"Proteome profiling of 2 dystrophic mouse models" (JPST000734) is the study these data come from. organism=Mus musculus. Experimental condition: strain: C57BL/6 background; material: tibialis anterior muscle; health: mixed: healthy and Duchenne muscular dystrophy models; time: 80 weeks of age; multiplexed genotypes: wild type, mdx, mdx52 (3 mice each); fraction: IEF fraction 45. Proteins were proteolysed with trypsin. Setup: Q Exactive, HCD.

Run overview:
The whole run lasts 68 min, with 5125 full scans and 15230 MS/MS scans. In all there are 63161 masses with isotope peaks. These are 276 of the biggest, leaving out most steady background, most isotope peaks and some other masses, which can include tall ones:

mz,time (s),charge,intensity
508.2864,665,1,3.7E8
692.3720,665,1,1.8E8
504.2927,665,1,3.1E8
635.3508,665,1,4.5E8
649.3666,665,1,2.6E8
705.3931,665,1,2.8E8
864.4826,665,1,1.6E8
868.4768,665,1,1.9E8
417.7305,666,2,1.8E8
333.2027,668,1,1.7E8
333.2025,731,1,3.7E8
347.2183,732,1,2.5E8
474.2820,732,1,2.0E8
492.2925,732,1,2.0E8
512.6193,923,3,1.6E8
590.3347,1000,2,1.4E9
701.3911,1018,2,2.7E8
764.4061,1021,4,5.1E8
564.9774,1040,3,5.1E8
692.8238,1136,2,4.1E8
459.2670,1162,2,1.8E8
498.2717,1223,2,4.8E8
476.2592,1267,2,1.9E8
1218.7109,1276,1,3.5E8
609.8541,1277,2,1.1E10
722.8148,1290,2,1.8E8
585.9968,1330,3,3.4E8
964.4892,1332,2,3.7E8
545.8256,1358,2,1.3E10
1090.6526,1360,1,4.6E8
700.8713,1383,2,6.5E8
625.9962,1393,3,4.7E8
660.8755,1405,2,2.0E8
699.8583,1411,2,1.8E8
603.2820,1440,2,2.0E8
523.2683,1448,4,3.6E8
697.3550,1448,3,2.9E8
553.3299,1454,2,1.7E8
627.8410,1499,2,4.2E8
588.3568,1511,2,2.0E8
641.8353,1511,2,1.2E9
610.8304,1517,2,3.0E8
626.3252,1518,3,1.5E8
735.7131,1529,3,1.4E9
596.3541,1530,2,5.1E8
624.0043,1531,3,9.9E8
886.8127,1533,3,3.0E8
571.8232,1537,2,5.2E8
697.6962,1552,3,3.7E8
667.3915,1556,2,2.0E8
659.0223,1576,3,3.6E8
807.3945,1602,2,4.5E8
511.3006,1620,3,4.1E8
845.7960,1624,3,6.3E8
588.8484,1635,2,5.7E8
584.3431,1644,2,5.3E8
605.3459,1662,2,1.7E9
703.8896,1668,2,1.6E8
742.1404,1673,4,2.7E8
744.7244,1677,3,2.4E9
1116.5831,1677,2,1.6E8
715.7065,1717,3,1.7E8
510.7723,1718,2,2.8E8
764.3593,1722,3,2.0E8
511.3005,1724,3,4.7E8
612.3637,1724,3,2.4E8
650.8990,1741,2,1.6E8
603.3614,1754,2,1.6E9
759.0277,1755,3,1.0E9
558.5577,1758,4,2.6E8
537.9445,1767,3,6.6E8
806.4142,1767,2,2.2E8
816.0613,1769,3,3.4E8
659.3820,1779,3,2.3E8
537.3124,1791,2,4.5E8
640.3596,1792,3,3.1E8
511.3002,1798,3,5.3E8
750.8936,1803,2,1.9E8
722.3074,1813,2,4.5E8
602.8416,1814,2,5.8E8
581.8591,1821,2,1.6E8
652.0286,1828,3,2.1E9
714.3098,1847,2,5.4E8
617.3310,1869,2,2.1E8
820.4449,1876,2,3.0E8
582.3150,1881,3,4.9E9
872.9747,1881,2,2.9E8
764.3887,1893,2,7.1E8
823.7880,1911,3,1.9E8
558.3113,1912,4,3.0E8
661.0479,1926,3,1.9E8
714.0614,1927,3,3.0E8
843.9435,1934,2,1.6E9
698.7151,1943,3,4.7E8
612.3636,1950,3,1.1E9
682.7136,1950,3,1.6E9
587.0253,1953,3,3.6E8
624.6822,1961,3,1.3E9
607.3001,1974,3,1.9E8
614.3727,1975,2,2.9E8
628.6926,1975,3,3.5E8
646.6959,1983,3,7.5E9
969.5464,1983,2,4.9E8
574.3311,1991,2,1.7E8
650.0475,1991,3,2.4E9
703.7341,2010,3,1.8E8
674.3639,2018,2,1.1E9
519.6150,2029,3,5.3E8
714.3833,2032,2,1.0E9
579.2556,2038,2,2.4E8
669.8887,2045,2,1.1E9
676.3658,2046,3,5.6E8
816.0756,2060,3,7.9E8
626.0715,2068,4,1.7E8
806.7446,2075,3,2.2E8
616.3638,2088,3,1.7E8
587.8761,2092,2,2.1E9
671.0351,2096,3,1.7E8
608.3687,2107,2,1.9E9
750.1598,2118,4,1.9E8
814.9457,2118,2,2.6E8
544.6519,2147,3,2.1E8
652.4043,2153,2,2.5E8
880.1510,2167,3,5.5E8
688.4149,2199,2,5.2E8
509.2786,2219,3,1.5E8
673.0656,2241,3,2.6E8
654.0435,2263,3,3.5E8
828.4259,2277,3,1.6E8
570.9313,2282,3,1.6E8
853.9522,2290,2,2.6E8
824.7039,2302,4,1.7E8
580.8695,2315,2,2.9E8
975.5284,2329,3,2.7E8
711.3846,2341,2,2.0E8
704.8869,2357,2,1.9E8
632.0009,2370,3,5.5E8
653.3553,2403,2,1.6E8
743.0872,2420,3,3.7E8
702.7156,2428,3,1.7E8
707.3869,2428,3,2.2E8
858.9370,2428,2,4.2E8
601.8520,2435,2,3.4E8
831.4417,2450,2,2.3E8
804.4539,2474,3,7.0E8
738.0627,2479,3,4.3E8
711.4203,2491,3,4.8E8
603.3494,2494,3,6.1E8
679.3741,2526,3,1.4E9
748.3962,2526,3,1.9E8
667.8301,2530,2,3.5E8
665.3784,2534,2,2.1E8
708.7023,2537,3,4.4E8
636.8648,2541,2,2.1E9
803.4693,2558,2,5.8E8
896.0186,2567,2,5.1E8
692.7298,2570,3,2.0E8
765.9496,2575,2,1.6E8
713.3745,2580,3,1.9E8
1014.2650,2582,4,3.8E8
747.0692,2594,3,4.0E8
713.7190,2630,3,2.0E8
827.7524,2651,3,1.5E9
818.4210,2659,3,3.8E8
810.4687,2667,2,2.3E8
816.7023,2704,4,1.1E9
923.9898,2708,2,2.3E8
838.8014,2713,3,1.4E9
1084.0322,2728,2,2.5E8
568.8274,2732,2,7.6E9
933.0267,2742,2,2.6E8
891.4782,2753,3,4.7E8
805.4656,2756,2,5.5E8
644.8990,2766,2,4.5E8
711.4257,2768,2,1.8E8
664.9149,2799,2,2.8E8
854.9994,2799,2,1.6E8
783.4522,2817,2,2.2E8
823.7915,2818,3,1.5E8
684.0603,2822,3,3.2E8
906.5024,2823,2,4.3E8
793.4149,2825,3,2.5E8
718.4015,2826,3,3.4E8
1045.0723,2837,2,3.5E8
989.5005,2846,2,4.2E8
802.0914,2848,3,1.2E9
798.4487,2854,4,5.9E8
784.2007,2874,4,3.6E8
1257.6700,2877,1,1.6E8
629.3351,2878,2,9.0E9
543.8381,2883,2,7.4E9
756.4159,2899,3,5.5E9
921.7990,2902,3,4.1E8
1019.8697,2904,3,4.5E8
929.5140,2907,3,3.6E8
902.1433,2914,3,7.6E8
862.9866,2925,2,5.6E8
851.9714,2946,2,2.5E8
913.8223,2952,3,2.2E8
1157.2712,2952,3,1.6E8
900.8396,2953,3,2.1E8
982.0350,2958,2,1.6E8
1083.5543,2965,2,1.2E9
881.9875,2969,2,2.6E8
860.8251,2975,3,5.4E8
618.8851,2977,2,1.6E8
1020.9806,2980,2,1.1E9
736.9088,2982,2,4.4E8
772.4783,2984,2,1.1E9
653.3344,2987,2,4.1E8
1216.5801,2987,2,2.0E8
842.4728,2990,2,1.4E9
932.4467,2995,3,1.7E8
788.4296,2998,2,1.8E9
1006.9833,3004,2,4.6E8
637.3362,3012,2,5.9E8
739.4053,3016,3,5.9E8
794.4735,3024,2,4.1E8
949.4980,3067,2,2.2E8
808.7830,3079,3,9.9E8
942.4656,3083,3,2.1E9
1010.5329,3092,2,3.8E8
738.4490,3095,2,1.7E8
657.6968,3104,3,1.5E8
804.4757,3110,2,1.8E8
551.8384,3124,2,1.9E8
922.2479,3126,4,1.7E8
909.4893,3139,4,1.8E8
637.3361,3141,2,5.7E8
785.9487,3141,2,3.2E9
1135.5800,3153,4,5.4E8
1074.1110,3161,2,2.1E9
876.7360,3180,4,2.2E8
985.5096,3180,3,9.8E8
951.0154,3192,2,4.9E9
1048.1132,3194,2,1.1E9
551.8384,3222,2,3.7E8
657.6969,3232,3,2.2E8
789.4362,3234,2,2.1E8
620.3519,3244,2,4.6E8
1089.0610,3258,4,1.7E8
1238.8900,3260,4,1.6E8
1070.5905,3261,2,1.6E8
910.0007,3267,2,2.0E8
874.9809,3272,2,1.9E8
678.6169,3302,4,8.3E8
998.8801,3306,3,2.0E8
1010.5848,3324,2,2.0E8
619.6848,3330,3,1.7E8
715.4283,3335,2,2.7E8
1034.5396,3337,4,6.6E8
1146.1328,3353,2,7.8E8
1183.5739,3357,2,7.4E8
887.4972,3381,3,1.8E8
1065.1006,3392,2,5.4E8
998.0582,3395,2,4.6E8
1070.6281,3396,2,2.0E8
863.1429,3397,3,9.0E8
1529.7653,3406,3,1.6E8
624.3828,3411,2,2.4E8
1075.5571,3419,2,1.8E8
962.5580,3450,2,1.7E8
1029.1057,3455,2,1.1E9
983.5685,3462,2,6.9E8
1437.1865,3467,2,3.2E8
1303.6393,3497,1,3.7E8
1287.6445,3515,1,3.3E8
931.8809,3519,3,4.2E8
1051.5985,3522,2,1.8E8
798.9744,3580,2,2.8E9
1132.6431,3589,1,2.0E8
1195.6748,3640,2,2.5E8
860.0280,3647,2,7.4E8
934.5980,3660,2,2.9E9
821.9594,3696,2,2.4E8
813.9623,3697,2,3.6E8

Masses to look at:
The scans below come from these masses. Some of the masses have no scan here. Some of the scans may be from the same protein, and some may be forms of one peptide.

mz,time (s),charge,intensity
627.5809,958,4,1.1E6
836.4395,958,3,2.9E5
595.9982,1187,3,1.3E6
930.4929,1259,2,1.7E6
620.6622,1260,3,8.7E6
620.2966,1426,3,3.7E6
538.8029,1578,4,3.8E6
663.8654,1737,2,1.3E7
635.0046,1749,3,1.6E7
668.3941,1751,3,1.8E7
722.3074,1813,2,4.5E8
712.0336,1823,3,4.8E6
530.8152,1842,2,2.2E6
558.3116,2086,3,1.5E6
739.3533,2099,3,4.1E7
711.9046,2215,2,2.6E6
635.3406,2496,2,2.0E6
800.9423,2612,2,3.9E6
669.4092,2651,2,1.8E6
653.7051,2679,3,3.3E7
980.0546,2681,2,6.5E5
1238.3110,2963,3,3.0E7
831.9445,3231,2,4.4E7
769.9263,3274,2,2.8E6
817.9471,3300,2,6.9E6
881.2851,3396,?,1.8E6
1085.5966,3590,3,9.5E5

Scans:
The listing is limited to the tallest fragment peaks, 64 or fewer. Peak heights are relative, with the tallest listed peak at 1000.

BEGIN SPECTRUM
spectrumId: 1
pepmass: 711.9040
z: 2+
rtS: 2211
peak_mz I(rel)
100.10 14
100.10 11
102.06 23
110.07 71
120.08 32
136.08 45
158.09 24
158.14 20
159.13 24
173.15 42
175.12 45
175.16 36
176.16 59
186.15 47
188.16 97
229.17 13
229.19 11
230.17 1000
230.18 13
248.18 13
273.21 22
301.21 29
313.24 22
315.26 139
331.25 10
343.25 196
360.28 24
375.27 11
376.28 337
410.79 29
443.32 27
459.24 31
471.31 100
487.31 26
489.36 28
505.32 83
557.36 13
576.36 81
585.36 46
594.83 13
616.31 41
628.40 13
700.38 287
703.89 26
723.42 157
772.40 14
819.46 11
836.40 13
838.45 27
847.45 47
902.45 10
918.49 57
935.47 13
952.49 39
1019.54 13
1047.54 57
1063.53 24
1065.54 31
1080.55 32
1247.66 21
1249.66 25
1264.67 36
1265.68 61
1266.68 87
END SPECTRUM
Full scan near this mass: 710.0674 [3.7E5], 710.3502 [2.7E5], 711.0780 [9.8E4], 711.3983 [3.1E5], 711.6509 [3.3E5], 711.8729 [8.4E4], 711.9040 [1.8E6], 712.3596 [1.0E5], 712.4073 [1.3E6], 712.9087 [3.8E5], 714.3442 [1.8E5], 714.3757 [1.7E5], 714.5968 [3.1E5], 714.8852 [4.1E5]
Explained peaks: y1 +K[TMT6plex] = 376.28, y2 +E = 505.32, y3 +A = 576.36, y4 +F = 723.42, y5 +D = 838.45, y6 +N = 952.49, y7 +Q = 1080.55, b1 +[TMT6plex]-L = 343.25, b2 +Q = 471.31, b3 +N = 585.36, b4 +D = 700.38, b5 +F = 847.45, b6 +A = 918.49, b7 +E = 1047.54, y2-H2O = 487.31, y6-NH3 = 935.47, y7-NH3 = 1063.53, a1 = 315.26, a2 = 443.32, a3 = 557.36, a5 = 819.46, a7 = 1019.54, immonium E = 102.06, immonium F = 120.08, whole tag = 230.17
Candidate peptides: {"[TMT6plex]-LQNDFAEK[TMT6plex]": 0.99}
From: Homeobox protein cut-like 1 (Cux1, P53564)

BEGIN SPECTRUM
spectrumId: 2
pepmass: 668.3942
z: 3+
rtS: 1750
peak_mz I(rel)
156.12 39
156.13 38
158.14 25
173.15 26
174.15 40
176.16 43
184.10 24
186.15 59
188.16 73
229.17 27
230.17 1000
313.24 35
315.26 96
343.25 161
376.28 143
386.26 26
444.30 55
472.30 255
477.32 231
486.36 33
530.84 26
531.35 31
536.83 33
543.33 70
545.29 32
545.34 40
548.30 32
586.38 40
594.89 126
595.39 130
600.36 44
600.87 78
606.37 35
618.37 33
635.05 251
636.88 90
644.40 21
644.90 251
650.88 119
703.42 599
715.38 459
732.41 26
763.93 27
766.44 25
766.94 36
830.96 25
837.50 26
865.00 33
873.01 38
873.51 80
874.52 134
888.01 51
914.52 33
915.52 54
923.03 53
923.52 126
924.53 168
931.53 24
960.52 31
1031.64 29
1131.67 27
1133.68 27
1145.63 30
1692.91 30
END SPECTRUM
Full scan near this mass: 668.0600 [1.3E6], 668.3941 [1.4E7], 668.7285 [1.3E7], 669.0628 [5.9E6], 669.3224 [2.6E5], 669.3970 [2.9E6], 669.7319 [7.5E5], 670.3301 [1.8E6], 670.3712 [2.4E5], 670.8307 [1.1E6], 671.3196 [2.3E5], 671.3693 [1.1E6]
Explained peaks: y1 +K[TMT6plex] = 376.28, y2 +T = 477.32, y3 +E = 606.37, y4 +P = 703.42, y5 +K[Succinyl] = 931.53, y6^2+ +K[TMT6plex] = 644.90, y9^2+ +AGD = 766.44, y10^2+ +E = 830.96, b1 +[TMT6plex]-L = 343.25, b2 +E = 472.30, b3 +A = 543.33, b4 +G = 600.36, b5 +D = 715.38, b6^2+ +K[TMT6plex] = 536.83, b7^2+ +K[Succinyl] = 650.88, b9^2+ +PE = 763.93, a1 = 315.26, a2 = 444.30, int. K[TMT6plex]K[Succinyl] = 586.38, whole tag = 230.17, y9^2+ 13C = 766.94
Candidate peptides: {"[TMT6plex]-LEAGDK[TMT6plex]K[Succinyl]PETK[TMT6plex]": 0.90}
From: NADH dehydrogenase [ubiquinone] iron-sulfur protein 3, mitochondrial (Ndufs3, Q9DCT2)

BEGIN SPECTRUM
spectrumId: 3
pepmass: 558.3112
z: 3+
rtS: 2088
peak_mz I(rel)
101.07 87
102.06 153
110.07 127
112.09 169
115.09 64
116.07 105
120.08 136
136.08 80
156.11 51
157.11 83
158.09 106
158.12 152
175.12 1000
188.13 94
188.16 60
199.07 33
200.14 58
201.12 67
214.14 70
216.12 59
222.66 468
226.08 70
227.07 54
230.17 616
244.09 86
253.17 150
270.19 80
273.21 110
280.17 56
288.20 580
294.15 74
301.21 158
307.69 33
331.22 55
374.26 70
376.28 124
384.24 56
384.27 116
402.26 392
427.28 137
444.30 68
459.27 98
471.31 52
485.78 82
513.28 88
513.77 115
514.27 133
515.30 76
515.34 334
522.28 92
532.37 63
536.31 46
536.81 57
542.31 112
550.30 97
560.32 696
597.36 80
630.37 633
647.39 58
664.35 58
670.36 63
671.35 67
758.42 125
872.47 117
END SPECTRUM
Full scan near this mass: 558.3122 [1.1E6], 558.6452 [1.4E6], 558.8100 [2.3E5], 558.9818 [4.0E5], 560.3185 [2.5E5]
Explained peaks: y1 +R = 175.12, y2 +R = 331.22, y3 +L = 444.30, y3^2+ = 222.66, y4^2+ +D = 280.17, y8^2+ = 522.28, b1 +[TMT6plex]-A = 301.21, b2 +T = 402.26, b3 +I = 515.34, b4 +D = 630.37, b5 +Q = 758.42, b6 +N = 872.47, y1-H2O = 157.11, y1-NH3 = 158.09, y3-NH3 = 427.28, y3-NH3^2+ = 214.14, y4-NH3 = 542.31, y5-H2O = 670.36, y5-NH3 = 671.35, y8-H2O^2+ = 513.28, y8-NH3^2+ = 513.77, b2-H2O = 384.24, a1 = 273.21, a2 = 374.26, int. DQ = 244.09, int. LR = 270.19, immonium Q = 101.07, immonium E = 102.06, immonium R-NH3 = 112.09, whole tag = 230.17, y8-NH3^2+ 13C = 514.27
Candidate peptides: {"[TMT6plex]-ATIDQNLEDLRR": 0.99}
From: Apolipoprotein A-IV (Apoa4, P06728)

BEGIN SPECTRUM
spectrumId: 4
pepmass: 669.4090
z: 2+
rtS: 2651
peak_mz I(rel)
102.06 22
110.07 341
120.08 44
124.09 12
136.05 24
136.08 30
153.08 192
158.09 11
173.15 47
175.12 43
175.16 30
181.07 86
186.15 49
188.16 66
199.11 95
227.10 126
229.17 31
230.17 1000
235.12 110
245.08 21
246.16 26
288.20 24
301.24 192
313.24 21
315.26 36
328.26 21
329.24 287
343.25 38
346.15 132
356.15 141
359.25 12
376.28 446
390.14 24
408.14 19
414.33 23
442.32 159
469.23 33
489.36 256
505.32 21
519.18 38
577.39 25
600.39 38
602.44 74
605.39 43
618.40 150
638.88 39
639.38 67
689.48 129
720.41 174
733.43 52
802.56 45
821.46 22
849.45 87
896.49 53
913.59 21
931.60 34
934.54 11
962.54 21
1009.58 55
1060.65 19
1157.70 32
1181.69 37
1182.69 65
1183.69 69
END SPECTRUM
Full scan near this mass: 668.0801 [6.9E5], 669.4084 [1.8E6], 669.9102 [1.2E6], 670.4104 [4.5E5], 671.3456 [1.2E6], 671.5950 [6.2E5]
Explained peaks: y1 +K[TMT6plex] = 376.28, y2 +I = 489.36, y3 +E = 618.40, y4 +D = 733.43, b3 +[TMT6plex]-YLV = 605.39, b4 +D = 720.41, b5 +E = 849.45, b6 +I = 962.54, y1-NH3 = 359.25, y3-H2O = 600.39, a3 = 577.39, a5 = 821.46, a6 = 934.54, immonium E = 102.06, immonium Y = 136.08, whole tag = 230.17
Candidate peptides: {"[TMT6plex]-YLVDEIK[TMT6plex]": 0.20, "[TMT6plex]-VYVEELK[TMT6plex]": 0.10}
From: Acidic amino acid decarboxylase GADL1 (Gadl1, Q80WP8), if the peptide is right

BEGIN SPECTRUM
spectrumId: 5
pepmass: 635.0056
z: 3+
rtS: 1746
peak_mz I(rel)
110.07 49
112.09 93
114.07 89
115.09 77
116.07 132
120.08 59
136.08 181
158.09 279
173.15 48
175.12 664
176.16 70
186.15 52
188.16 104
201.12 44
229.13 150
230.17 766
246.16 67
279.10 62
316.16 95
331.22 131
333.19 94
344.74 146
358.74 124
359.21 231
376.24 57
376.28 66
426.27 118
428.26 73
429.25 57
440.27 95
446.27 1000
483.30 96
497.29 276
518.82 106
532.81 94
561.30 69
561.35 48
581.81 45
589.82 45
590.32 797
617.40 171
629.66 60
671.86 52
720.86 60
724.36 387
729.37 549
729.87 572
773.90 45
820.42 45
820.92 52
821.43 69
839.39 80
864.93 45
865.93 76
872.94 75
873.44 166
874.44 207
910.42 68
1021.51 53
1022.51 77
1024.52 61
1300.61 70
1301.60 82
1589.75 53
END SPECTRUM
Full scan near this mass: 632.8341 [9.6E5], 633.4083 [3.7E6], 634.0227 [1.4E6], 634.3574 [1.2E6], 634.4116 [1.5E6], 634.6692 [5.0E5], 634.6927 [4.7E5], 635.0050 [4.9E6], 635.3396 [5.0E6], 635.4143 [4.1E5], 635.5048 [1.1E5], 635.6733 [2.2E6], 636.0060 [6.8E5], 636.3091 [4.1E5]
Explained peaks: y1 +R = 175.12, y2 +A = 246.16, y3 +S = 333.19, y4 +L = 446.27, y5 +D = 561.30, y6 +Y = 724.36, y7 +D = 839.39, y8 +A = 910.42, b1 +[TMT6plex]-E = 359.21, b2^2+ +K[TMT6plex] = 358.74, b3^2+ +Y = 440.27, b4^2+ +N = 497.29, b5^2+ +A = 532.81, b6^2+ +D = 590.32, b7^2+ +Y = 671.86, b8^2+ +D = 729.37, y1-NH3 = 158.09, y2-NH3 = 229.13, y3-NH3 = 316.16, y4-H2O = 428.26, y4-NH3 = 429.25, b6-NH3^2+ = 581.81, b8-NH3^2+ = 720.86, b10-H2O^2+ = 820.42, a1 = 331.22, int. LS = 201.12, int. DY = 279.10, immonium R-NH3 = 112.09, immonium Y = 136.08, whole tag = 230.17, b8^2+ 13C = 729.87, b10-H2O^2+ 13C = 820.92
Candidate peptides: {"[TMT6plex]-EK[TMT6plex]YNADYDLSAR": 0.95}
From: Metaxin-1 (Mtx1, P47802)

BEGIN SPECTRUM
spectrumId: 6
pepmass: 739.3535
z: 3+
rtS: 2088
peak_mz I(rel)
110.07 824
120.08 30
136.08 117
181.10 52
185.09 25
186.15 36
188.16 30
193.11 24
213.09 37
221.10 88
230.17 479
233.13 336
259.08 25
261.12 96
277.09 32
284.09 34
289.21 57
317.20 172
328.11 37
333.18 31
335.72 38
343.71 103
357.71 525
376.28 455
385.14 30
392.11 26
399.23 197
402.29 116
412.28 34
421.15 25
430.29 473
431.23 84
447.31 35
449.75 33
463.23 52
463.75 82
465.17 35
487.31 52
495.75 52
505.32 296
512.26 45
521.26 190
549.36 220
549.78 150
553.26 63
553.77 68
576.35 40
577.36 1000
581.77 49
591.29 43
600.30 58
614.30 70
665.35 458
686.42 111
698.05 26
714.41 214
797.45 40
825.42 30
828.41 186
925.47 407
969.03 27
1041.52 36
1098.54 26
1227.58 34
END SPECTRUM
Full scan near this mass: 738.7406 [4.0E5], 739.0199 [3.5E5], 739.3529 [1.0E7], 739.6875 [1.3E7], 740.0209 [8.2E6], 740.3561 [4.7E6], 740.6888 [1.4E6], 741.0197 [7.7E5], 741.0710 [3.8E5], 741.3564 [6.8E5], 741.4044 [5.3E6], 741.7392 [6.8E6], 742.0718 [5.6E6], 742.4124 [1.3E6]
Explained peaks: y1 +K[TMT6plex] = 376.28, y2 +E = 505.32, y3 +C[Carbamidomethyl] = 665.35, y3^2+ = 333.18, y4 +Y = 828.41, y5 +P = 925.47, y5^2+ = 463.23, b1 +[TMT6plex]-S = 317.20, b2 +L = 430.29, b3 +F = 577.36, b4 +H = 714.41, b4^2+ = 357.71, b5^2+ +M[Oxidation] = 431.23, b6^2+ +E = 495.75, b7^2+ +D = 553.26, b8^2+ +G = 581.77, y2-H2O = 487.31, b2-H2O = 412.28, b5-CH4SO = 797.45, b7-CH4SO = 1041.52, b8-CH4SO = 1098.54, a1 = 289.21, a2 = 402.29, a3 = 549.36, a4 = 686.42, int. PY-CO = 233.13, int. M[Oxidation]E-H2O = 259.08, int. PY = 261.12, int. M[Oxidation]E = 277.09, int. M[Oxidation]ED = 392.11, int. PYC[Carbamidomethyl] = 421.15, immonium H = 110.07, immonium F = 120.08, immonium Y = 136.08, whole tag = 230.17, b7^2+ 13C = 553.77
Candidate peptides: {"[TMT6plex]-SLFHM[Oxidation]EDGEPYC[Carbamidomethyl]EK[TMT6plex]": 0.99}
From: LIM domain-binding protein 3 (Ldb3, Q9JKS4)

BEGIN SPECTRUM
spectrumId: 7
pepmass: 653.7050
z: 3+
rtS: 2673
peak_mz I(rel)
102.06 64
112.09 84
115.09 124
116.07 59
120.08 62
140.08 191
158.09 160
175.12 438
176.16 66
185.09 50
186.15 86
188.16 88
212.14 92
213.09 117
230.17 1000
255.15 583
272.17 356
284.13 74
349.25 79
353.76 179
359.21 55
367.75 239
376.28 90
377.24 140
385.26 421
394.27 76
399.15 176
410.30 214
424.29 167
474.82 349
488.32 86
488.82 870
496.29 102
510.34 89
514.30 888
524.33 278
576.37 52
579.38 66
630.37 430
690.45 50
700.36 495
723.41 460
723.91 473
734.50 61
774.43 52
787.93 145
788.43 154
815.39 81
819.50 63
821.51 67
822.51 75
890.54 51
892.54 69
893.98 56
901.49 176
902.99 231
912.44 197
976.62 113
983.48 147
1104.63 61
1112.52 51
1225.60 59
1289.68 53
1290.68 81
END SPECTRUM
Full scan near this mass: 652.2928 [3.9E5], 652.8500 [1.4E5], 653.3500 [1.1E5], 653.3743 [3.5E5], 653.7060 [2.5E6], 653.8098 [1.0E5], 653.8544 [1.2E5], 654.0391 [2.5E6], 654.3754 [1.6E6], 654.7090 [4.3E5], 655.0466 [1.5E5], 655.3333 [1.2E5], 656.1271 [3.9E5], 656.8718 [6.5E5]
Explained peaks: y1 +R = 175.12, y2 +P = 272.17, y3 +L = 385.26, y4 +E = 514.30, y6 +AD = 700.36, y7 +D = 815.39, y8 +P = 912.44, y9 +A = 983.48, y10 +E = 1112.52, y11 +L = 1225.60, b1 +[TMT6plex]-F = 377.24, b2 +K[TMT6plex] = 734.50, b2^2+ = 367.75, b3^2+ +L = 424.29, b4 +E = 976.62, b4^2+ = 488.82, b5^2+ +A = 524.33, b7^2+ +PD = 630.37, b9^2+ +AD = 723.41, b10^2+ +E = 787.93, y1-NH3 = 158.09, y2-NH3 = 255.15, y4-H2O = 496.29, a1 = 349.25, int. PD-CO = 185.09, int. PD = 213.09, int. APD = 284.13, int. PDAD = 399.15, immonium E = 102.06, immonium R-NH3 = 112.09, immonium F = 120.08, whole tag = 230.17, b9^2+ 13C = 723.91, b10^2+ 13C = 788.43
Candidate peptides: {"[TMT6plex]-FK[TMT6plex]LEAPDADELPR": 0.99}
From: Aconitate hydratase, mitochondrial (Aco2, Q99KI0)

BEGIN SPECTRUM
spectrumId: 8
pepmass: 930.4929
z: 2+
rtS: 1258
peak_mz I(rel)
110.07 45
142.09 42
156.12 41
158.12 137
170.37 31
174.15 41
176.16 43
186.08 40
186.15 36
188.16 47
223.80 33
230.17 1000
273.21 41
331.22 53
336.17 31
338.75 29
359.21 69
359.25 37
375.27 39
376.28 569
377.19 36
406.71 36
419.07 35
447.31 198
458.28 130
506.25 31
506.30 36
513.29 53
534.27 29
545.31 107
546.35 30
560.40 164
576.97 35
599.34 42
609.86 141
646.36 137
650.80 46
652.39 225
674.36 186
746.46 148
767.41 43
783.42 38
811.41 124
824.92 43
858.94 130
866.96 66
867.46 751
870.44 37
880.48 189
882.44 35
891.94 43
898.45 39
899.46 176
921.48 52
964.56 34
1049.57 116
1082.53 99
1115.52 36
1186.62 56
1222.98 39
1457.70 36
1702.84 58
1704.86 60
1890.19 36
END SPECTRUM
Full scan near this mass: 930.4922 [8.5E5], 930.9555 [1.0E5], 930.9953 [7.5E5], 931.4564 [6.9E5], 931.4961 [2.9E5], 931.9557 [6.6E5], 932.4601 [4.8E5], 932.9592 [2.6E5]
Explained peaks: y1 +K[TMT6plex] = 376.28, y2 +A = 447.31, y3 +L = 560.40, y5 +GE = 746.46, y8 +SSE = 1049.57, y9 +H = 1186.62, b1 +[TMT6plex]-K[Succinyl] = 458.28, b2 +S = 545.31, b3 +E = 674.36, b4 +H = 811.41, b5 +S = 898.45, b9^2+ = 650.80, y1-NH3 = 359.25, a3 = 646.36, a4 = 783.42, prec-H2O^2+ = 921.48, immonium H = 110.07, whole tag = 230.17
Candidate peptides: {"[TMT6plex]-K[Succinyl]SEHSSEGELAK[TMT6plex]": 0.90}
From: Basigin (Bsg, P18572)

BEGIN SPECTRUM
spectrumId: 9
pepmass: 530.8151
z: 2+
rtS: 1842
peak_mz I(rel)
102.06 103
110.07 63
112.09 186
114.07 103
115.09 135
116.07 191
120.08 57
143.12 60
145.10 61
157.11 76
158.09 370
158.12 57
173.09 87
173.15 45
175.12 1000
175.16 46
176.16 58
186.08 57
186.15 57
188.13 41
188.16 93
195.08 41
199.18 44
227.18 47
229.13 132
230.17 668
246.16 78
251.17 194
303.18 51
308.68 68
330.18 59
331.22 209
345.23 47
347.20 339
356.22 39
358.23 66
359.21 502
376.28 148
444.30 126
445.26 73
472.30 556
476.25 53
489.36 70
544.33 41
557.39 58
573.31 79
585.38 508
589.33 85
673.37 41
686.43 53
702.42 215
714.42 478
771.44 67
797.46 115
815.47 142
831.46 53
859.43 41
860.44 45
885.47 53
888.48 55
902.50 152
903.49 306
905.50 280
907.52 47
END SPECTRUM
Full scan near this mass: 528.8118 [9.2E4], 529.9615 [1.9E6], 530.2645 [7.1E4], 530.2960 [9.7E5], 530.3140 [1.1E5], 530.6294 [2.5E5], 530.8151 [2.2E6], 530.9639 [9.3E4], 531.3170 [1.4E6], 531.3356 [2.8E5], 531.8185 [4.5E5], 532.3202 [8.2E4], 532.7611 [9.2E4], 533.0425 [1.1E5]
Explained peaks: y1 +R = 175.12, y2 +A = 246.16, y3 +T = 347.20, y4 +E = 476.25, y5 +L = 589.33, y6 +L = 702.42, b1 +[TMT6plex]-E = 359.21, b2 +L = 472.30, b3 +L = 585.38, b4 +E = 714.42, b5 +T = 815.47, y1-H2O = 157.11, y1-NH3 = 158.09, y2-NH3 = 229.13, y3-NH3 = 330.18, b5-H2O = 797.46, a1 = 331.22, a2 = 444.30, a3 = 557.39, a4 = 686.43, int. TA-CO = 145.10, int. TA = 173.09, int. LL-CO = 199.18, int. LL = 227.18, int. LLE = 356.22, immonium E = 102.06, immonium R-NH3 = 112.09, whole tag = 230.17
Candidate peptides: {"[TMT6plex]-ELLETAR": 0.99}
From: Maestro heat-like repeat-containing protein family member 1 (Mroh1, E0CZ22) (or a close relative)

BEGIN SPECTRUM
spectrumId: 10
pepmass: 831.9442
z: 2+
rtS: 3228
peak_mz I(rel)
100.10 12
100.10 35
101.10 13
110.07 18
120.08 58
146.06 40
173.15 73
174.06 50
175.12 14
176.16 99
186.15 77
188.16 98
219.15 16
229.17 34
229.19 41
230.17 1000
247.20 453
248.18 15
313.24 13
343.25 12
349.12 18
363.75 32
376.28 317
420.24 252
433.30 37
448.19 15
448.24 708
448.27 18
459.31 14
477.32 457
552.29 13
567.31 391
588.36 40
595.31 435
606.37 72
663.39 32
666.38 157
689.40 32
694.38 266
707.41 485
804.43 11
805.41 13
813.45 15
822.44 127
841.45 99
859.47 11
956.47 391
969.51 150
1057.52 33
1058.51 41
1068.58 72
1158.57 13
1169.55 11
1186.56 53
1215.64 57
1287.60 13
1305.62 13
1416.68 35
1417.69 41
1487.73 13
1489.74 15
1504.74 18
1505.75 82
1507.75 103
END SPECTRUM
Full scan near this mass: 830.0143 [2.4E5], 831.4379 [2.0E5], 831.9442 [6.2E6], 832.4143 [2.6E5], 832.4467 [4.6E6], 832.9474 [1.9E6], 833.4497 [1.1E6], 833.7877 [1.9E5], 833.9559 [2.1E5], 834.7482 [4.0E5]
Explained peaks: y1 +K[TMT6plex] = 376.28, y2 +T = 477.32, y3 +E = 606.37, y4 +T = 707.41, y5 +D = 822.44, y6 +F = 969.51, y7 +V = 1068.58, y8 +F = 1215.64, b1 +[TMT6plex]-W[Dioxidation] = 448.24, b2 +F = 595.31, b3 +V = 694.38, b4 +F = 841.45, b5 +D = 956.47, b6 +T = 1057.52, b7 +E = 1186.56, b8 +T = 1287.60, y2-H2O = 459.31, y3-H2O = 588.36, y4-H2O = 689.40, y5-H2O = 804.43, y5-NH3 = 805.41, a1 = 420.24, a2 = 567.31, a3 = 666.38, a4 = 813.45, a7 = 1158.57, immonium F = 120.08, whole tag = 230.17, b6 13C = 1058.51
Candidate peptides: {"[TMT6plex]-W[Dioxidation]FVFDTETK[TMT6plex]": 0.90}
From: Echinoderm microtubule-associated protein-like 1 (Eml1, Q05BC3)

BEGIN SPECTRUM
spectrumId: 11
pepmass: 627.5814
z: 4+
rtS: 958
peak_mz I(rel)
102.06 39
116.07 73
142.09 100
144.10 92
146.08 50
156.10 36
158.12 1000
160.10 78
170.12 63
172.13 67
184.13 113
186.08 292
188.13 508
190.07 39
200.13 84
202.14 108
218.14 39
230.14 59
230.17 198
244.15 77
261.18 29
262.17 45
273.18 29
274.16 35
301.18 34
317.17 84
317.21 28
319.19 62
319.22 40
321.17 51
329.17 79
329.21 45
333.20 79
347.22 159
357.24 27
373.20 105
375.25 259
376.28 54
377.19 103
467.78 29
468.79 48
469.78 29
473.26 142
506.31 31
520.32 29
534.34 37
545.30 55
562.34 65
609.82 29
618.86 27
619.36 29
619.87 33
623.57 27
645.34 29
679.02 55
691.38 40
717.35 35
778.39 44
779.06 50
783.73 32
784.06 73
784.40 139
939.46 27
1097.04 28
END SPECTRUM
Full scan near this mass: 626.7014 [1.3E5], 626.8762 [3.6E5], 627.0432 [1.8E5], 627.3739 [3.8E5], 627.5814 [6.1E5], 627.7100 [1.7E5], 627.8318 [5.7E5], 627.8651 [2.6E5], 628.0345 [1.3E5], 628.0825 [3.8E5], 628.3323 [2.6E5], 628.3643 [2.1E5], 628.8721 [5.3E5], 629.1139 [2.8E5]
Explained peaks: y1 +K[TMT6plex] = 376.28, y3 +GE = 562.34, y4 +E = 691.38, y8^2+ = 545.30, y9^2+ +E = 609.82, y15^3+ = 679.02, y16^3+ +D = 717.35, b3 +[TMT6plex]-GAD = 473.26, b9^2+ = 645.34, y2-H2O^2+ = 244.15, immonium E = 102.06, whole tag = 230.17
Candidate peptides: {"[TMT6plex]-GADSGGEK[TMT6plex]EEGANREGEK[TMT6plex]": 0.90}
From: Protein PBDC1 (Pbdc1, Q9D0B6)

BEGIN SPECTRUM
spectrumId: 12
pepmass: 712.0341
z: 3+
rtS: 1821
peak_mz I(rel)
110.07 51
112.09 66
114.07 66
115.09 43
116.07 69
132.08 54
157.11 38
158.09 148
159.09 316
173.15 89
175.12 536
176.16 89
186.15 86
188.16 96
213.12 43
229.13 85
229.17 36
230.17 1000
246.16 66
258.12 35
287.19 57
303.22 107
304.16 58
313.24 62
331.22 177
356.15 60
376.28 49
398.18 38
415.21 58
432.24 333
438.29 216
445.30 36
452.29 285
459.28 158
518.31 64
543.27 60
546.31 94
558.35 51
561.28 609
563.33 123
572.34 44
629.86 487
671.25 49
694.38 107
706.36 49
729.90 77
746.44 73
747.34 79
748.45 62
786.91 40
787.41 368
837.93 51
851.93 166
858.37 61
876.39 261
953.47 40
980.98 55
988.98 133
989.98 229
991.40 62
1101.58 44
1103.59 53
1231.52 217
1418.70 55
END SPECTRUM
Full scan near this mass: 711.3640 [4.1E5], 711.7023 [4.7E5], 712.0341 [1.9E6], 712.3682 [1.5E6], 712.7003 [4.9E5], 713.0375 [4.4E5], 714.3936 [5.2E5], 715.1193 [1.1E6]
Explained peaks: y1 +R = 175.12, y2 +A = 246.16, y3 +W = 432.24, y4 +E = 561.28, y6 +AD = 747.34, y7 +E = 876.39, y8 +D = 991.40, y10 +PE[Methyl] = 1231.52, b1 +[TMT6plex]-T = 331.22, b2 +Q = 459.28, b3 +S = 546.31, b4^2+ +K[TMT6plex] = 452.29, b6^2+ +PE[Methyl] = 572.34, b7^2+ +D = 629.86, b8^2+ +E = 694.38, b9^2+ +A = 729.90, b10^2+ +D = 787.41, b11^2+ +E = 851.93, y1-H2O = 157.11, y1-NH3 = 158.09, y2-NH3 = 229.13, y3-NH3 = 415.21, y4-H2O = 543.27, y7-H2O = 858.37, b6-H2O^2+ = 563.33, a1 = 303.22, a3 = 518.31, prec-NH3^3+ = 706.36, int. WA = 258.12, int. PE[Methyl]D = 356.15, int. SK[TMT6plex] = 445.30, int. PE[Methyl]DEAD = 671.25, immonium R-NH3 = 112.09, immonium W = 159.09, whole tag = 230.17
Candidate peptides: {"[TMT6plex]-TQSK[TMT6plex]PE[Methyl]DEADEWAR": 0.90}
From: LIM domain-binding protein 3 (Ldb3, Q9JKS4)

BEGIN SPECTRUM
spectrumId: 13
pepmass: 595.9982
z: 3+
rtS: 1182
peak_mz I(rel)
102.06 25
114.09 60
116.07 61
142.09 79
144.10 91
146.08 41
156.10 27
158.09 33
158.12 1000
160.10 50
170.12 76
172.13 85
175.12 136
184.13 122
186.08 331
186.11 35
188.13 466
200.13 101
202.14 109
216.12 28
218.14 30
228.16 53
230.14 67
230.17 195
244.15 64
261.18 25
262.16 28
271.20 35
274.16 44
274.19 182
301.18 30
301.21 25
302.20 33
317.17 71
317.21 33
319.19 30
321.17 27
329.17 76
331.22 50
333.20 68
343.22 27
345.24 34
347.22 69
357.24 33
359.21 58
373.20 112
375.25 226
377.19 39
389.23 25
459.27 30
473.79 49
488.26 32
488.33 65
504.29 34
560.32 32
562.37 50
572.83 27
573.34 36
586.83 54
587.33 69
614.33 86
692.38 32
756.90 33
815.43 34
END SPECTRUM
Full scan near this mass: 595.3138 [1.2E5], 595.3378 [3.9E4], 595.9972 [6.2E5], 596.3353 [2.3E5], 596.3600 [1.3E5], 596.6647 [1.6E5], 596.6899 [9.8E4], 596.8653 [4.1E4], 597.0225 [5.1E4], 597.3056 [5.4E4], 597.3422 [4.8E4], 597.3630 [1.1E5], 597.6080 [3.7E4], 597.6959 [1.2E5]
Explained peaks: y1 +R = 175.12, y2 +V = 274.19, y5 +PNE = 614.33, b1 +[TMT6plex]-E = 359.21, b2 +E = 488.26, b4^2+ +TK[TMT6plex] = 473.79, b6^2+ +PE = 586.83, b8^2+ +PN = 692.38, b9^2+ +E = 756.90, y1-NH3 = 158.09, a1 = 331.22, immonium E = 102.06, whole tag = 230.17, b6^2+ 13C = 587.33
Candidate peptides: {"[TMT6plex]-EETK[TMT6plex]PEPNEVR": 0.90}
From: Smoothelin-like protein 1 (Smtnl1, Q99LM3)

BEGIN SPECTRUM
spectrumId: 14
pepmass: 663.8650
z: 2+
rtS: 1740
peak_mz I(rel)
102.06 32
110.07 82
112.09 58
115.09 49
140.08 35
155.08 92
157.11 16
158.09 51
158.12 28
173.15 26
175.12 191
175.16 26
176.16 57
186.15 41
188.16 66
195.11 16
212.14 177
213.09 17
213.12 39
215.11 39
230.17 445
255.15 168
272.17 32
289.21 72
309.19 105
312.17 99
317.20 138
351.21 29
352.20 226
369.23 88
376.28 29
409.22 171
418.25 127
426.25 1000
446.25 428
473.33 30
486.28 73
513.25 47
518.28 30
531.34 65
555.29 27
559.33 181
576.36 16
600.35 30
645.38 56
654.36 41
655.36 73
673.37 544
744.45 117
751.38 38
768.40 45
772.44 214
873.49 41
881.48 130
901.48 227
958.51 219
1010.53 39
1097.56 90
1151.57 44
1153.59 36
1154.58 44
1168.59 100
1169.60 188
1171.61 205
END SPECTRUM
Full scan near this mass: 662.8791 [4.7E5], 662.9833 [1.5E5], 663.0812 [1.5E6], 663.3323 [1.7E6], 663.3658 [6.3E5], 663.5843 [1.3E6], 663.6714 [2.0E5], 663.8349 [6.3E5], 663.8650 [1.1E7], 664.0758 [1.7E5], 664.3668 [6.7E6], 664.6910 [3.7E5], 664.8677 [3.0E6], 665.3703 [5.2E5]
Explained peaks: y1 +R = 175.12, y2 +P = 272.17, y3 +P = 369.23, y4 +G = 426.25, y5 +E = 555.29, y6 +V = 654.36, y7 +N = 768.40, y8 +I = 881.48, y9 +E = 1010.53, b1 +[TMT6plex]-S = 317.20, b2 +E = 446.25, b3 +I = 559.33, b4 +N = 673.37, b5 +V = 772.44, b6 +E = 901.48, b7 +G = 958.51, y1-H2O = 157.11, y1-NH3 = 158.09, y2-NH3 = 255.15, y3-H2O = 351.21, y3-NH3 = 352.20, y4-NH3 = 409.22, y7-NH3 = 751.38, a1 = 289.21, a2 = 418.25, a3 = 531.34, a4 = 645.38, a5 = 744.45, a6 = 873.49, int. GP = 155.08, int. PP = 195.11, immonium E = 102.06, immonium R-NH3 = 112.09, whole tag = 230.17
Candidate peptides: {"[TMT6plex]-SEINVEGPPR": 0.99}
From: Basigin (Bsg, P18572)

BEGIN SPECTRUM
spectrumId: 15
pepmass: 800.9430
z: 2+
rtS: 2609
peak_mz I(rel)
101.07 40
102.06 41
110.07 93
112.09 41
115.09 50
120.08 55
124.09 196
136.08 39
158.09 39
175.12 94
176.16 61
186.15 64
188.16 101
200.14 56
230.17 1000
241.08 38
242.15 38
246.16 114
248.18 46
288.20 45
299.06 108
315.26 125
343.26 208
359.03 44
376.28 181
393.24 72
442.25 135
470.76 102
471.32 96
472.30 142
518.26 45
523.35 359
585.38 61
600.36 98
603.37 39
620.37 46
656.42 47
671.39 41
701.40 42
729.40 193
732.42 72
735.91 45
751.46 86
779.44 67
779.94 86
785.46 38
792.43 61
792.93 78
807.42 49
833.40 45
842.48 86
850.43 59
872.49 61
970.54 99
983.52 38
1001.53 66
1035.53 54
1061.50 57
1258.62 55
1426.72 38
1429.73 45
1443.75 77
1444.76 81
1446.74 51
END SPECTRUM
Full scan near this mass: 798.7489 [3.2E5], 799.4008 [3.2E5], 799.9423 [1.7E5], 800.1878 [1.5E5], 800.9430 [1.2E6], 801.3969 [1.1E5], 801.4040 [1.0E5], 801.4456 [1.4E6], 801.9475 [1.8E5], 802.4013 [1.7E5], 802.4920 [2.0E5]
Explained peaks: y1 +R = 175.12, y4 +EVD = 518.26, y9 = 1001.53, y11 +Q[Deamidated]Q = 1258.62, b1 +[TMT6plex]-L = 343.26, b2 +Q[Deamidated] = 472.30, b3 +Q = 600.36, b4 +A = 671.39, b7 +VAE = 970.54, y1-NH3 = 158.09, y9-H2O = 983.52, a1 = 315.26, prec-NH3^2+ = 792.43, immonium Q = 101.07, immonium E = 102.06, immonium R-NH3 = 112.09, whole tag = 230.17, prec-NH3^2+ 13C = 792.93
Candidate peptides: {"[TMT6plex]-LQ[Deamidated]QAVAELEVDR": 0.80, "[TMT6plex]-LQQ[Deamidated]AVAELEVDR": 0.20}
From: Centrosome-associated protein CEP250 (Cep250, Q60952)

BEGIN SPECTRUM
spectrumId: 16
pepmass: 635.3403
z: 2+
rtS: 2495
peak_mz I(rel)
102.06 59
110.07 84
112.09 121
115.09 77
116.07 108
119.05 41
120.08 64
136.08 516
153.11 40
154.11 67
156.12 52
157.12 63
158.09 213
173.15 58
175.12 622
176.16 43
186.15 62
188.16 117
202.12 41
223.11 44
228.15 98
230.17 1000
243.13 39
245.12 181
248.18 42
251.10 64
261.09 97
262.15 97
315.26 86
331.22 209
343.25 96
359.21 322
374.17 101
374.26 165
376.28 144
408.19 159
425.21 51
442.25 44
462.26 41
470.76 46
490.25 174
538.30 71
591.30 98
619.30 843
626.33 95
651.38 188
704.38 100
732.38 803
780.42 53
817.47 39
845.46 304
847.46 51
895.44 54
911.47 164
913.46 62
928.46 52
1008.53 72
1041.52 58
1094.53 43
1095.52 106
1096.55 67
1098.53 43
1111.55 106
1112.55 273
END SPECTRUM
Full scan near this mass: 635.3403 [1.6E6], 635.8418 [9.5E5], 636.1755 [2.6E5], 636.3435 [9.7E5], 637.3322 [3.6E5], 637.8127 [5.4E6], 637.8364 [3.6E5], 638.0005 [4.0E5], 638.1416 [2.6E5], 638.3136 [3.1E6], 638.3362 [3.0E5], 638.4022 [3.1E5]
Explained peaks: y1 +R = 175.12, y2 +S = 262.15, y3 +Y = 425.21, y4 +I = 538.30, y5 +L = 651.38, y6 +E = 780.42, y7 +M = 911.47, b1 +[TMT6plex]-E = 359.21, b2 +M = 490.25, b3 +E = 619.30, b4 +L = 732.38, b5 +I = 845.46, b6 +Y = 1008.53, y1-NH3 = 158.09, y2-NH3 = 245.12, y3-NH3 = 408.19, a1 = 331.22, a2 = 462.26, a3 = 591.30, a4 = 704.38, a5 = 817.47, prec-H2O^2+ = 626.33, int. YS-CO = 223.11, int. EL = 243.13, int. YS = 251.10, int. ME = 261.09, int. MEL = 374.17, immonium E = 102.06, immonium R-NH3 = 112.09, immonium Y = 136.08, whole tag = 230.17
Candidate peptides: {"[TMT6plex]-EMELIYSR": 0.99}
From: Major vault protein (Mvp, Q9EQK5)

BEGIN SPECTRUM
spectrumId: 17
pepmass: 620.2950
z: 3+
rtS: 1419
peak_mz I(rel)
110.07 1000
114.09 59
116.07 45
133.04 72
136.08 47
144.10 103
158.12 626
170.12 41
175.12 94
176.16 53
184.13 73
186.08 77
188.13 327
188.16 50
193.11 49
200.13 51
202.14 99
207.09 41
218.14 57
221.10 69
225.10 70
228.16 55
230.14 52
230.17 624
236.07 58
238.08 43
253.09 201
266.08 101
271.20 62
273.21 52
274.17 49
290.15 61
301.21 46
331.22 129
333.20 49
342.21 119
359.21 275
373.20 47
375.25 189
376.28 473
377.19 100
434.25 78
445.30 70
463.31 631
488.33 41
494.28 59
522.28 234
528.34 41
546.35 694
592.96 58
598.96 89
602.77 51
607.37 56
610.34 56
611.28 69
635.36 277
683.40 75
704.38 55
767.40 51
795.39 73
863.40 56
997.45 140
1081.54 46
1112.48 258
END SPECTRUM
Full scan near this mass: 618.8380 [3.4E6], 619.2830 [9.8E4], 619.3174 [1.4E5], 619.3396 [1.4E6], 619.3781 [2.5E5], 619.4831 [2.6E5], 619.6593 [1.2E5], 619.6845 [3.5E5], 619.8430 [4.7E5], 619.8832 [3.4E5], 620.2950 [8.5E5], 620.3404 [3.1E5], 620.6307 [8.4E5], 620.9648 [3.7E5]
Explained peaks: y1 +K[TMT6plex] = 376.28, y2 +S = 463.31, y3 +M[Oxidation] = 610.34, b1 +[TMT6plex]-E = 359.21, b2 +Y = 522.28, b3 +L = 635.36, b4 +C[Carbamidomethyl] = 795.39, b6 +SD = 997.45, b7 +D = 1112.48, y2-H2O = 445.30, y3-CH4SO = 546.35, y4-CH4SO = 683.40, a1 = 331.22, a2 = 494.28, a3 = 607.37, a4 = 767.40, prec-CH4SO^3+ = 598.96, int. DH-CO = 225.10, int. DH = 253.09, immonium H = 110.07, immonium C(cam) = 133.04, immonium Y = 136.08, whole tag = 230.17
Candidate peptides: {"[TMT6plex]-EYLC[Carbamidomethyl]SDDHM[Oxidation]SK[TMT6plex]": 0.99}
From: Xin actin-binding repeat-containing protein 2 (Xirp2, Q4U4S6)

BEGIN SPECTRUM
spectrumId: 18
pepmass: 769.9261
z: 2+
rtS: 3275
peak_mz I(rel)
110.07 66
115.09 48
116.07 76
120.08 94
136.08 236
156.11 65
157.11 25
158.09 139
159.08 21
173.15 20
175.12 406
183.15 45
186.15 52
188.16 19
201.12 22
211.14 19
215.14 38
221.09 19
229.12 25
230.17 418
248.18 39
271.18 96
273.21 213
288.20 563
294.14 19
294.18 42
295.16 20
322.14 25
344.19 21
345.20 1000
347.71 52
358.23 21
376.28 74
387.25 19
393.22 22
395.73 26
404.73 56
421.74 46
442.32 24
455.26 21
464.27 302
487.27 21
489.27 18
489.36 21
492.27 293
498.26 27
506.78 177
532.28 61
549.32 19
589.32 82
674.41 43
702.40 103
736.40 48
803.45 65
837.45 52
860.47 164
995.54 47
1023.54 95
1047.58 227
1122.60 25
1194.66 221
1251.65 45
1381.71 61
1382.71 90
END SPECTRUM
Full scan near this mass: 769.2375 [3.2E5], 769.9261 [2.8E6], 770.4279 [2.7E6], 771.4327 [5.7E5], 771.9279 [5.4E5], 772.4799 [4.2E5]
Explained peaks: y1 +R = 175.12, y2 +L = 288.20, y6 = 736.40, y7 +T = 837.45, y9 +PL = 1047.58, y10 +F = 1194.66, b1 +[TMT6plex]-D = 345.20, b2 +F = 492.27, b3 +P = 589.32, b4 +L = 702.40, b5 +T = 803.45, b6 +G = 860.47, b7 +Y = 1023.54, b8 +V = 1122.60, b9 +E = 1251.65, y1-H2O = 157.11, y1-NH3 = 158.09, y2-NH3 = 271.18, a2 = 464.27, a4 = 674.41, a7 = 995.54, int. TG = 159.08, int. PL-CO = 183.15, int. VE-CO = 201.12, int. PL = 211.14, int. LT = 215.14, int. GY = 221.09, int. VE = 229.12, int. TGY = 322.14, int. PLTGY = 532.28, immonium F = 120.08, immonium Y = 136.08, whole tag = 230.17
Candidate peptides: {"[TMT6plex]-DFPLTGYVELR": 0.99}
From: NADH dehydrogenase [ubiquinone] iron-sulfur protein 3, mitochondrial (Ndufs3, Q9DCT2)

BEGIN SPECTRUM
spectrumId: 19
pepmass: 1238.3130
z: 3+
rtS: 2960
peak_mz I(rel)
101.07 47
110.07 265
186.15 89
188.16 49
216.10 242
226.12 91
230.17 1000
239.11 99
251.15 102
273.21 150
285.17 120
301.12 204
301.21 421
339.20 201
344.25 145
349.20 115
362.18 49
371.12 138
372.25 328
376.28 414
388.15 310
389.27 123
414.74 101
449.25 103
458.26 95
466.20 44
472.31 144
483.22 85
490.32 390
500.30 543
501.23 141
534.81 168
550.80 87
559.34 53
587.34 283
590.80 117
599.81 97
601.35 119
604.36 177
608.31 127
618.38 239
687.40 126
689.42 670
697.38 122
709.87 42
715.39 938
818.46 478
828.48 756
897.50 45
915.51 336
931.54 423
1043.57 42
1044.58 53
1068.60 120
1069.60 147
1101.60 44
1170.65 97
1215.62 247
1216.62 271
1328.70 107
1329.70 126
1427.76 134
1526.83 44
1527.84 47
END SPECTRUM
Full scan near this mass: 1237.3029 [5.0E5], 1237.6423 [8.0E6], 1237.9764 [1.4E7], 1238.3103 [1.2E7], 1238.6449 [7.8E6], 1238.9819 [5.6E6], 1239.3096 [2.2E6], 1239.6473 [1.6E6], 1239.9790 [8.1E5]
Explained peaks: y1 +K[TMT6plex] = 376.28, y2 +N = 490.32, y3 +Q = 618.38, y4 +A = 689.42, y5 +E = 818.46, y6 +L = 931.54, y7 +H = 1068.60, y7^2+ = 534.81, b1 +[TMT6plex]-A = 301.21, b2 +A = 372.25, b3 +Q = 500.30, b4 +S = 587.34, b5 +Q = 715.39, b6 +L = 828.48, b7 +S = 915.51, b8 +Q = 1043.57, b10 +GD = 1215.62, b11 +L = 1328.70, b12 +V = 1427.76, b13 +V = 1526.83, y3-NH3 = 601.35, b5-H2O = 697.38, b7-H2O = 897.50, a1 = 273.21, a2 = 344.25, a3 = 472.31, a4 = 559.34, a5 = 687.40, int. QS = 216.10, int. TH = 239.11, int. HL = 251.15, int. QGD = 301.12, int. SQGD = 388.15, immonium Q = 101.07, immonium H = 110.07, whole tag = 230.17, b8 13C = 1044.58, y7 13C = 1069.60, b10 13C = 1216.62, b11 13C = 1329.70, b13 13C = 1527.84
Candidate peptides: {"[TMT6plex]-AAQSQLSQGDLVVAIDGVNTDTMTHLEAQNK[TMT6plex]": 0.99}
From: LIM domain-binding protein 3 (Ldb3, Q9JKS4)

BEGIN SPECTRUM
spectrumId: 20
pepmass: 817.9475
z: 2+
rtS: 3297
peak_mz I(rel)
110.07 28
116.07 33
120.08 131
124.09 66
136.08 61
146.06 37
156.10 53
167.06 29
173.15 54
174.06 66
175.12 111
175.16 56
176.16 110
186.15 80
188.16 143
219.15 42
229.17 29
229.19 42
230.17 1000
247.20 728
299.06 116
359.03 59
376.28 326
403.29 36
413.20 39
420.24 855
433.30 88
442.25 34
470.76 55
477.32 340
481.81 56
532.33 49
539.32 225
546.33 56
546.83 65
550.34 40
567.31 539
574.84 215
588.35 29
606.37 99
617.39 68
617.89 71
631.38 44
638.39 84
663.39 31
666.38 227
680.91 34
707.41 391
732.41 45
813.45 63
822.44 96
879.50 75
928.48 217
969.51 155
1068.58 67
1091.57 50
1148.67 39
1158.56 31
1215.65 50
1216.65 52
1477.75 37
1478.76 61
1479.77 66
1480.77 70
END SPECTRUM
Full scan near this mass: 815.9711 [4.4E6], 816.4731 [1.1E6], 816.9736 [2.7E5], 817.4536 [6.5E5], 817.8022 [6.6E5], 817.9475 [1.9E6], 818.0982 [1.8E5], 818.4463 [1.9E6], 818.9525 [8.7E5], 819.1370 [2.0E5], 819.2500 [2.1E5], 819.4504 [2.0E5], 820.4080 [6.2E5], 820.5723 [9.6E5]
Against scan 10, this peptide measures about 27.99 Da lighter. Recurring here: scan 10's y1, y2, y3, y4, y5, y6, y7 and y8. Shifted by that mass: that scan's b1 to 420.24, b2 to 567.31, b3 to 666.38, b4 to 813.45, b5 to 928.48.
Explained peaks: y1 +K[TMT6plex] = 376.28, y2 +T = 477.32, y3 +E = 606.37, y4 +T = 707.41, y5 +D = 822.44, y6 +F = 969.51, y7 +V = 1068.58, y8 +F = 1215.65, b1 +[TMT6plex]-W[Trp->Kynurenin] = 420.24, b2 +F = 567.31, b3 +V = 666.38, b4 +F = 813.45, b5 +D = 928.48, b7 +TE = 1158.56, y3-H2O = 588.35, a2 = 539.32, a3 = 638.39, immonium F = 120.08, whole tag = 230.17, y8 13C = 1216.65
Candidate peptides: {"[TMT6plex]-W[Trp->Kynurenin]FVFDTETK[TMT6plex]": 0.90}
From: Echinoderm microtubule-associated protein-like 1 (Eml1, Q05BC3)

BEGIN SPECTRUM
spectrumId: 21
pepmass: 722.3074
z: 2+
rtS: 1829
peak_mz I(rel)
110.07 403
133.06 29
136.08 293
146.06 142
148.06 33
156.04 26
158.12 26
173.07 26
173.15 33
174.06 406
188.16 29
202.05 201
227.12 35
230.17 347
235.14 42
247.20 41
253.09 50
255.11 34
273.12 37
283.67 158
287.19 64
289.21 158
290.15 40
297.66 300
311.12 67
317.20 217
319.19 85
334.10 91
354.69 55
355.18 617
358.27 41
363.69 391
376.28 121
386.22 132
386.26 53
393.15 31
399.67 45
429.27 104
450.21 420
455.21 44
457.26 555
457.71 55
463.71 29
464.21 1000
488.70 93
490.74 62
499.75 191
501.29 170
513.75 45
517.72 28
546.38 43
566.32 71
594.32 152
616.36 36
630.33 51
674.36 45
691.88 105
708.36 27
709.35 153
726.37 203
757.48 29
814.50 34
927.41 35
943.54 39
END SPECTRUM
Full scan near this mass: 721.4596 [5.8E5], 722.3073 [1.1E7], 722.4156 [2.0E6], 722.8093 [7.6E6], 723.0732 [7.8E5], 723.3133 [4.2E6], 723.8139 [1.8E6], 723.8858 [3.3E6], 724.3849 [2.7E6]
Explained peaks: no assignments
Candidate peptides: unassigned

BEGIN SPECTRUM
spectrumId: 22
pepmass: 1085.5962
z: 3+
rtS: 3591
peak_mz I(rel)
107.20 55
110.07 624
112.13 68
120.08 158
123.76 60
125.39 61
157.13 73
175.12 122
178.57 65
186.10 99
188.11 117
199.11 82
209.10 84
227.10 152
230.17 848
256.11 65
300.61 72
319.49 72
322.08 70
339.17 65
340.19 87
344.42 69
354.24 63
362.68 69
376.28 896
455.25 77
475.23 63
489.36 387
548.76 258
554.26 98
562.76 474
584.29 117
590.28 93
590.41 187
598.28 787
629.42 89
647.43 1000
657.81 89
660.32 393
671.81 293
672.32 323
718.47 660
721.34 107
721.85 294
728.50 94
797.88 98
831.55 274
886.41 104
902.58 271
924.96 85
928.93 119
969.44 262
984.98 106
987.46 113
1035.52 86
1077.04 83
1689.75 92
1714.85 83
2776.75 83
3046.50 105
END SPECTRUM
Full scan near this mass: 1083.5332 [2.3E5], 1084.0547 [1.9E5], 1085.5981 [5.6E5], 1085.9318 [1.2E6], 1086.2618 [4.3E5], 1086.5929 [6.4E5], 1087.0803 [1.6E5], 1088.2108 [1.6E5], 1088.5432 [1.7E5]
Explained peaks: no assignments
Candidate peptides: no peptide assigned

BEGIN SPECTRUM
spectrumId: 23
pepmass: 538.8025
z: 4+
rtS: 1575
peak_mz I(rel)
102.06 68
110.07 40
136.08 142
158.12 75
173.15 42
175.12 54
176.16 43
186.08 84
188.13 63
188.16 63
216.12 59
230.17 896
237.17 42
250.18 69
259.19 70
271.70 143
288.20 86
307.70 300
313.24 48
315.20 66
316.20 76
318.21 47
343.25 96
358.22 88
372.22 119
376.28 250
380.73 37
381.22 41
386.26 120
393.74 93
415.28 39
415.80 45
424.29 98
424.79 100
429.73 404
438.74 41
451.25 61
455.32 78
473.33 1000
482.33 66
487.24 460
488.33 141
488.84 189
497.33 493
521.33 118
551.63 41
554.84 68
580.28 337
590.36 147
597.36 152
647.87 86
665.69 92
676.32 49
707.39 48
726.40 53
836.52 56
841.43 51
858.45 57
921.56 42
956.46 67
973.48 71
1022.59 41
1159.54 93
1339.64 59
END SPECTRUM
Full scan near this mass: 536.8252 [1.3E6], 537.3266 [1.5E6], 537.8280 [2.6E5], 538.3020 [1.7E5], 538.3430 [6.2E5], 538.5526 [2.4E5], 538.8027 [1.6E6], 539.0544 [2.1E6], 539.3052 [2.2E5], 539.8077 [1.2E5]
Explained peaks: y1 +K[TMT6plex] = 376.28, y2 +P = 473.33, y2^2+ = 237.17, y3^2+ +K[TMT6plex] = 415.80, y4^2+ +Y = 497.33, y5^2+ +D = 554.84, y6^2+ +A = 590.36, y7^2+ +D = 647.87, b1 +[TMT6plex]-L = 343.25, b2^2+ +R = 250.18, b3^2+ +D = 307.70, b4^2+ +E = 372.22, b5 +D = 858.45, b5^2+ = 429.73, b6 +D = 973.48, b6^2+ = 487.24, b8 +AD = 1159.54, b8^2+ = 580.28, y2-H2O = 455.32, b2-NH3 = 482.33, b3-NH3 = 597.36, b4-NH3 = 726.40, b5-NH3 = 841.43, b6-NH3 = 956.46, int. YK[TMT6plex] = 521.33, int. ADYK[TMT6plex] = 707.39, immonium E = 102.06, immonium Y = 136.08, whole tag = 230.17
Candidate peptides: {"[TMT6plex]-LRDEDDADYK[TMT6plex]PK[TMT6plex]": 0.99}
From: DNA topoisomerase 1 (Top1, Q04750)

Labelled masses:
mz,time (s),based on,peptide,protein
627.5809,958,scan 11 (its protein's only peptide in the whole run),[TMT6plex]-GADSGGEK[TMT6plex]EEGANREGEK[TMT6plex],Pbdc1 (rests on one peptide)
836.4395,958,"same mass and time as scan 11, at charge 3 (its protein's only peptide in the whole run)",[TMT6plex]-GADSGGEK[TMT6plex]EEGANREGEK[TMT6plex],Pbdc1 (rests on one peptide)
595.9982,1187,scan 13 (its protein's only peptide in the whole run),[TMT6plex]-EETK[TMT6plex]PEPNEVR,Smtnl1 (rests on one peptide)
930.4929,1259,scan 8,[TMT6plex]-K[Succinyl]SEHSSEGELAK[TMT6plex],Bsg
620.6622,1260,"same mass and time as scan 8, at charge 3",[TMT6plex]-K[Succinyl]SEHSSEGELAK[TMT6plex],Bsg
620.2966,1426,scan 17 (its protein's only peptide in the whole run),[TMT6plex]-EYLC[Carbamidomethyl]SDDHM[Oxidation]SK[TMT6plex],Xirp2 (rests on one peptide)
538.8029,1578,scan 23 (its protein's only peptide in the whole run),[TMT6plex]-LRDEDDADYK[TMT6plex]PK[TMT6plex],Top1 (rests on one peptide)
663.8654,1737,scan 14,[TMT6plex]-SEINVEGPPR,Bsg
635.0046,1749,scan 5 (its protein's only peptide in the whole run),[TMT6plex]-EK[TMT6plex]YNADYDLSAR,Mtx1 (rests on one peptide)
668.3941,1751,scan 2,[TMT6plex]-LEAGDK[TMT6plex]K[Succinyl]PETK[TMT6plex],Ndufs3
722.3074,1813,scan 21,unassigned,-
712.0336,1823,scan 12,[TMT6plex]-TQSK[TMT6plex]PE[Methyl]DEADEWAR,Ldb3
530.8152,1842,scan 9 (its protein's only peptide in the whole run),[TMT6plex]-ELLETAR,Mroh1 (or a close relative) (rests on one peptide)
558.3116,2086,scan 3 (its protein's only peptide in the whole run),[TMT6plex]-ATIDQNLEDLRR,Apoa4 (rests on one peptide)
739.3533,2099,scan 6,[TMT6plex]-SLFHM[Oxidation]EDGEPYC[Carbamidomethyl]EK[TMT6plex],Ldb3
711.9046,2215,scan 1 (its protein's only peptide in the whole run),[TMT6plex]-LQNDFAEK[TMT6plex],Cux1 (rests on one peptide)
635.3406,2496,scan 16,[TMT6plex]-EMELIYSR,Mvp
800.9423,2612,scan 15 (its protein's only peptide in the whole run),[TMT6plex]-LQ[Deamidated]QAVAELEVDR (site uncertain),Cep250 (rests on one peptide)
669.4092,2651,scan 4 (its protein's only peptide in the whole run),[TMT6plex]-YLVDEIK[TMT6plex] (only a guess),"Gadl1, if the peptide is right (rests on one peptide)"
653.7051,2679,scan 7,[TMT6plex]-FK[TMT6plex]LEAPDADELPR,Aco2
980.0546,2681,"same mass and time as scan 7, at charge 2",[TMT6plex]-FK[TMT6plex]LEAPDADELPR,Aco2
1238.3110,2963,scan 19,[TMT6plex]-AAQSQLSQGDLVVAIDGVNTDTMTHLEAQNK[TMT6plex],Ldb3
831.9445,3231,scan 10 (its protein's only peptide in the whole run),[TMT6plex]-W[Dioxidation]FVFDTETK[TMT6plex],Eml1 (rests on one peptide)
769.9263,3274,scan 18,[TMT6plex]-DFPLTGYVELR,Ndufs3
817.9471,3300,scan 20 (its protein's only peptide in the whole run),[TMT6plex]-W[Trp->Kynurenin]FVFDTETK[TMT6plex],Eml1 (rests on one peptide)
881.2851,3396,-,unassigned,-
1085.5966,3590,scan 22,unassigned,-

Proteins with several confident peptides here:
- Scans 2 and 18: 2 peptides of NADH dehydrogenase [ubiquinone] iron-sulfur protein 3, mitochondrial (Ndufs3, Q9DCT2). These scans cover residues 200-210 and 253-263 of its 263 residues.
- Scans 6, 12 and 19: 3 peptides of LIM domain-binding protein 3 (Ldb3, Q9JKS4). These scans cover residues 38-68, 249-262 and 642-655 of its 723 residues.
- Scans 8 and 14: 2 peptides of Basigin (Bsg, P18572). These scans cover residues 213-222 and 228-239 of its 389 residues.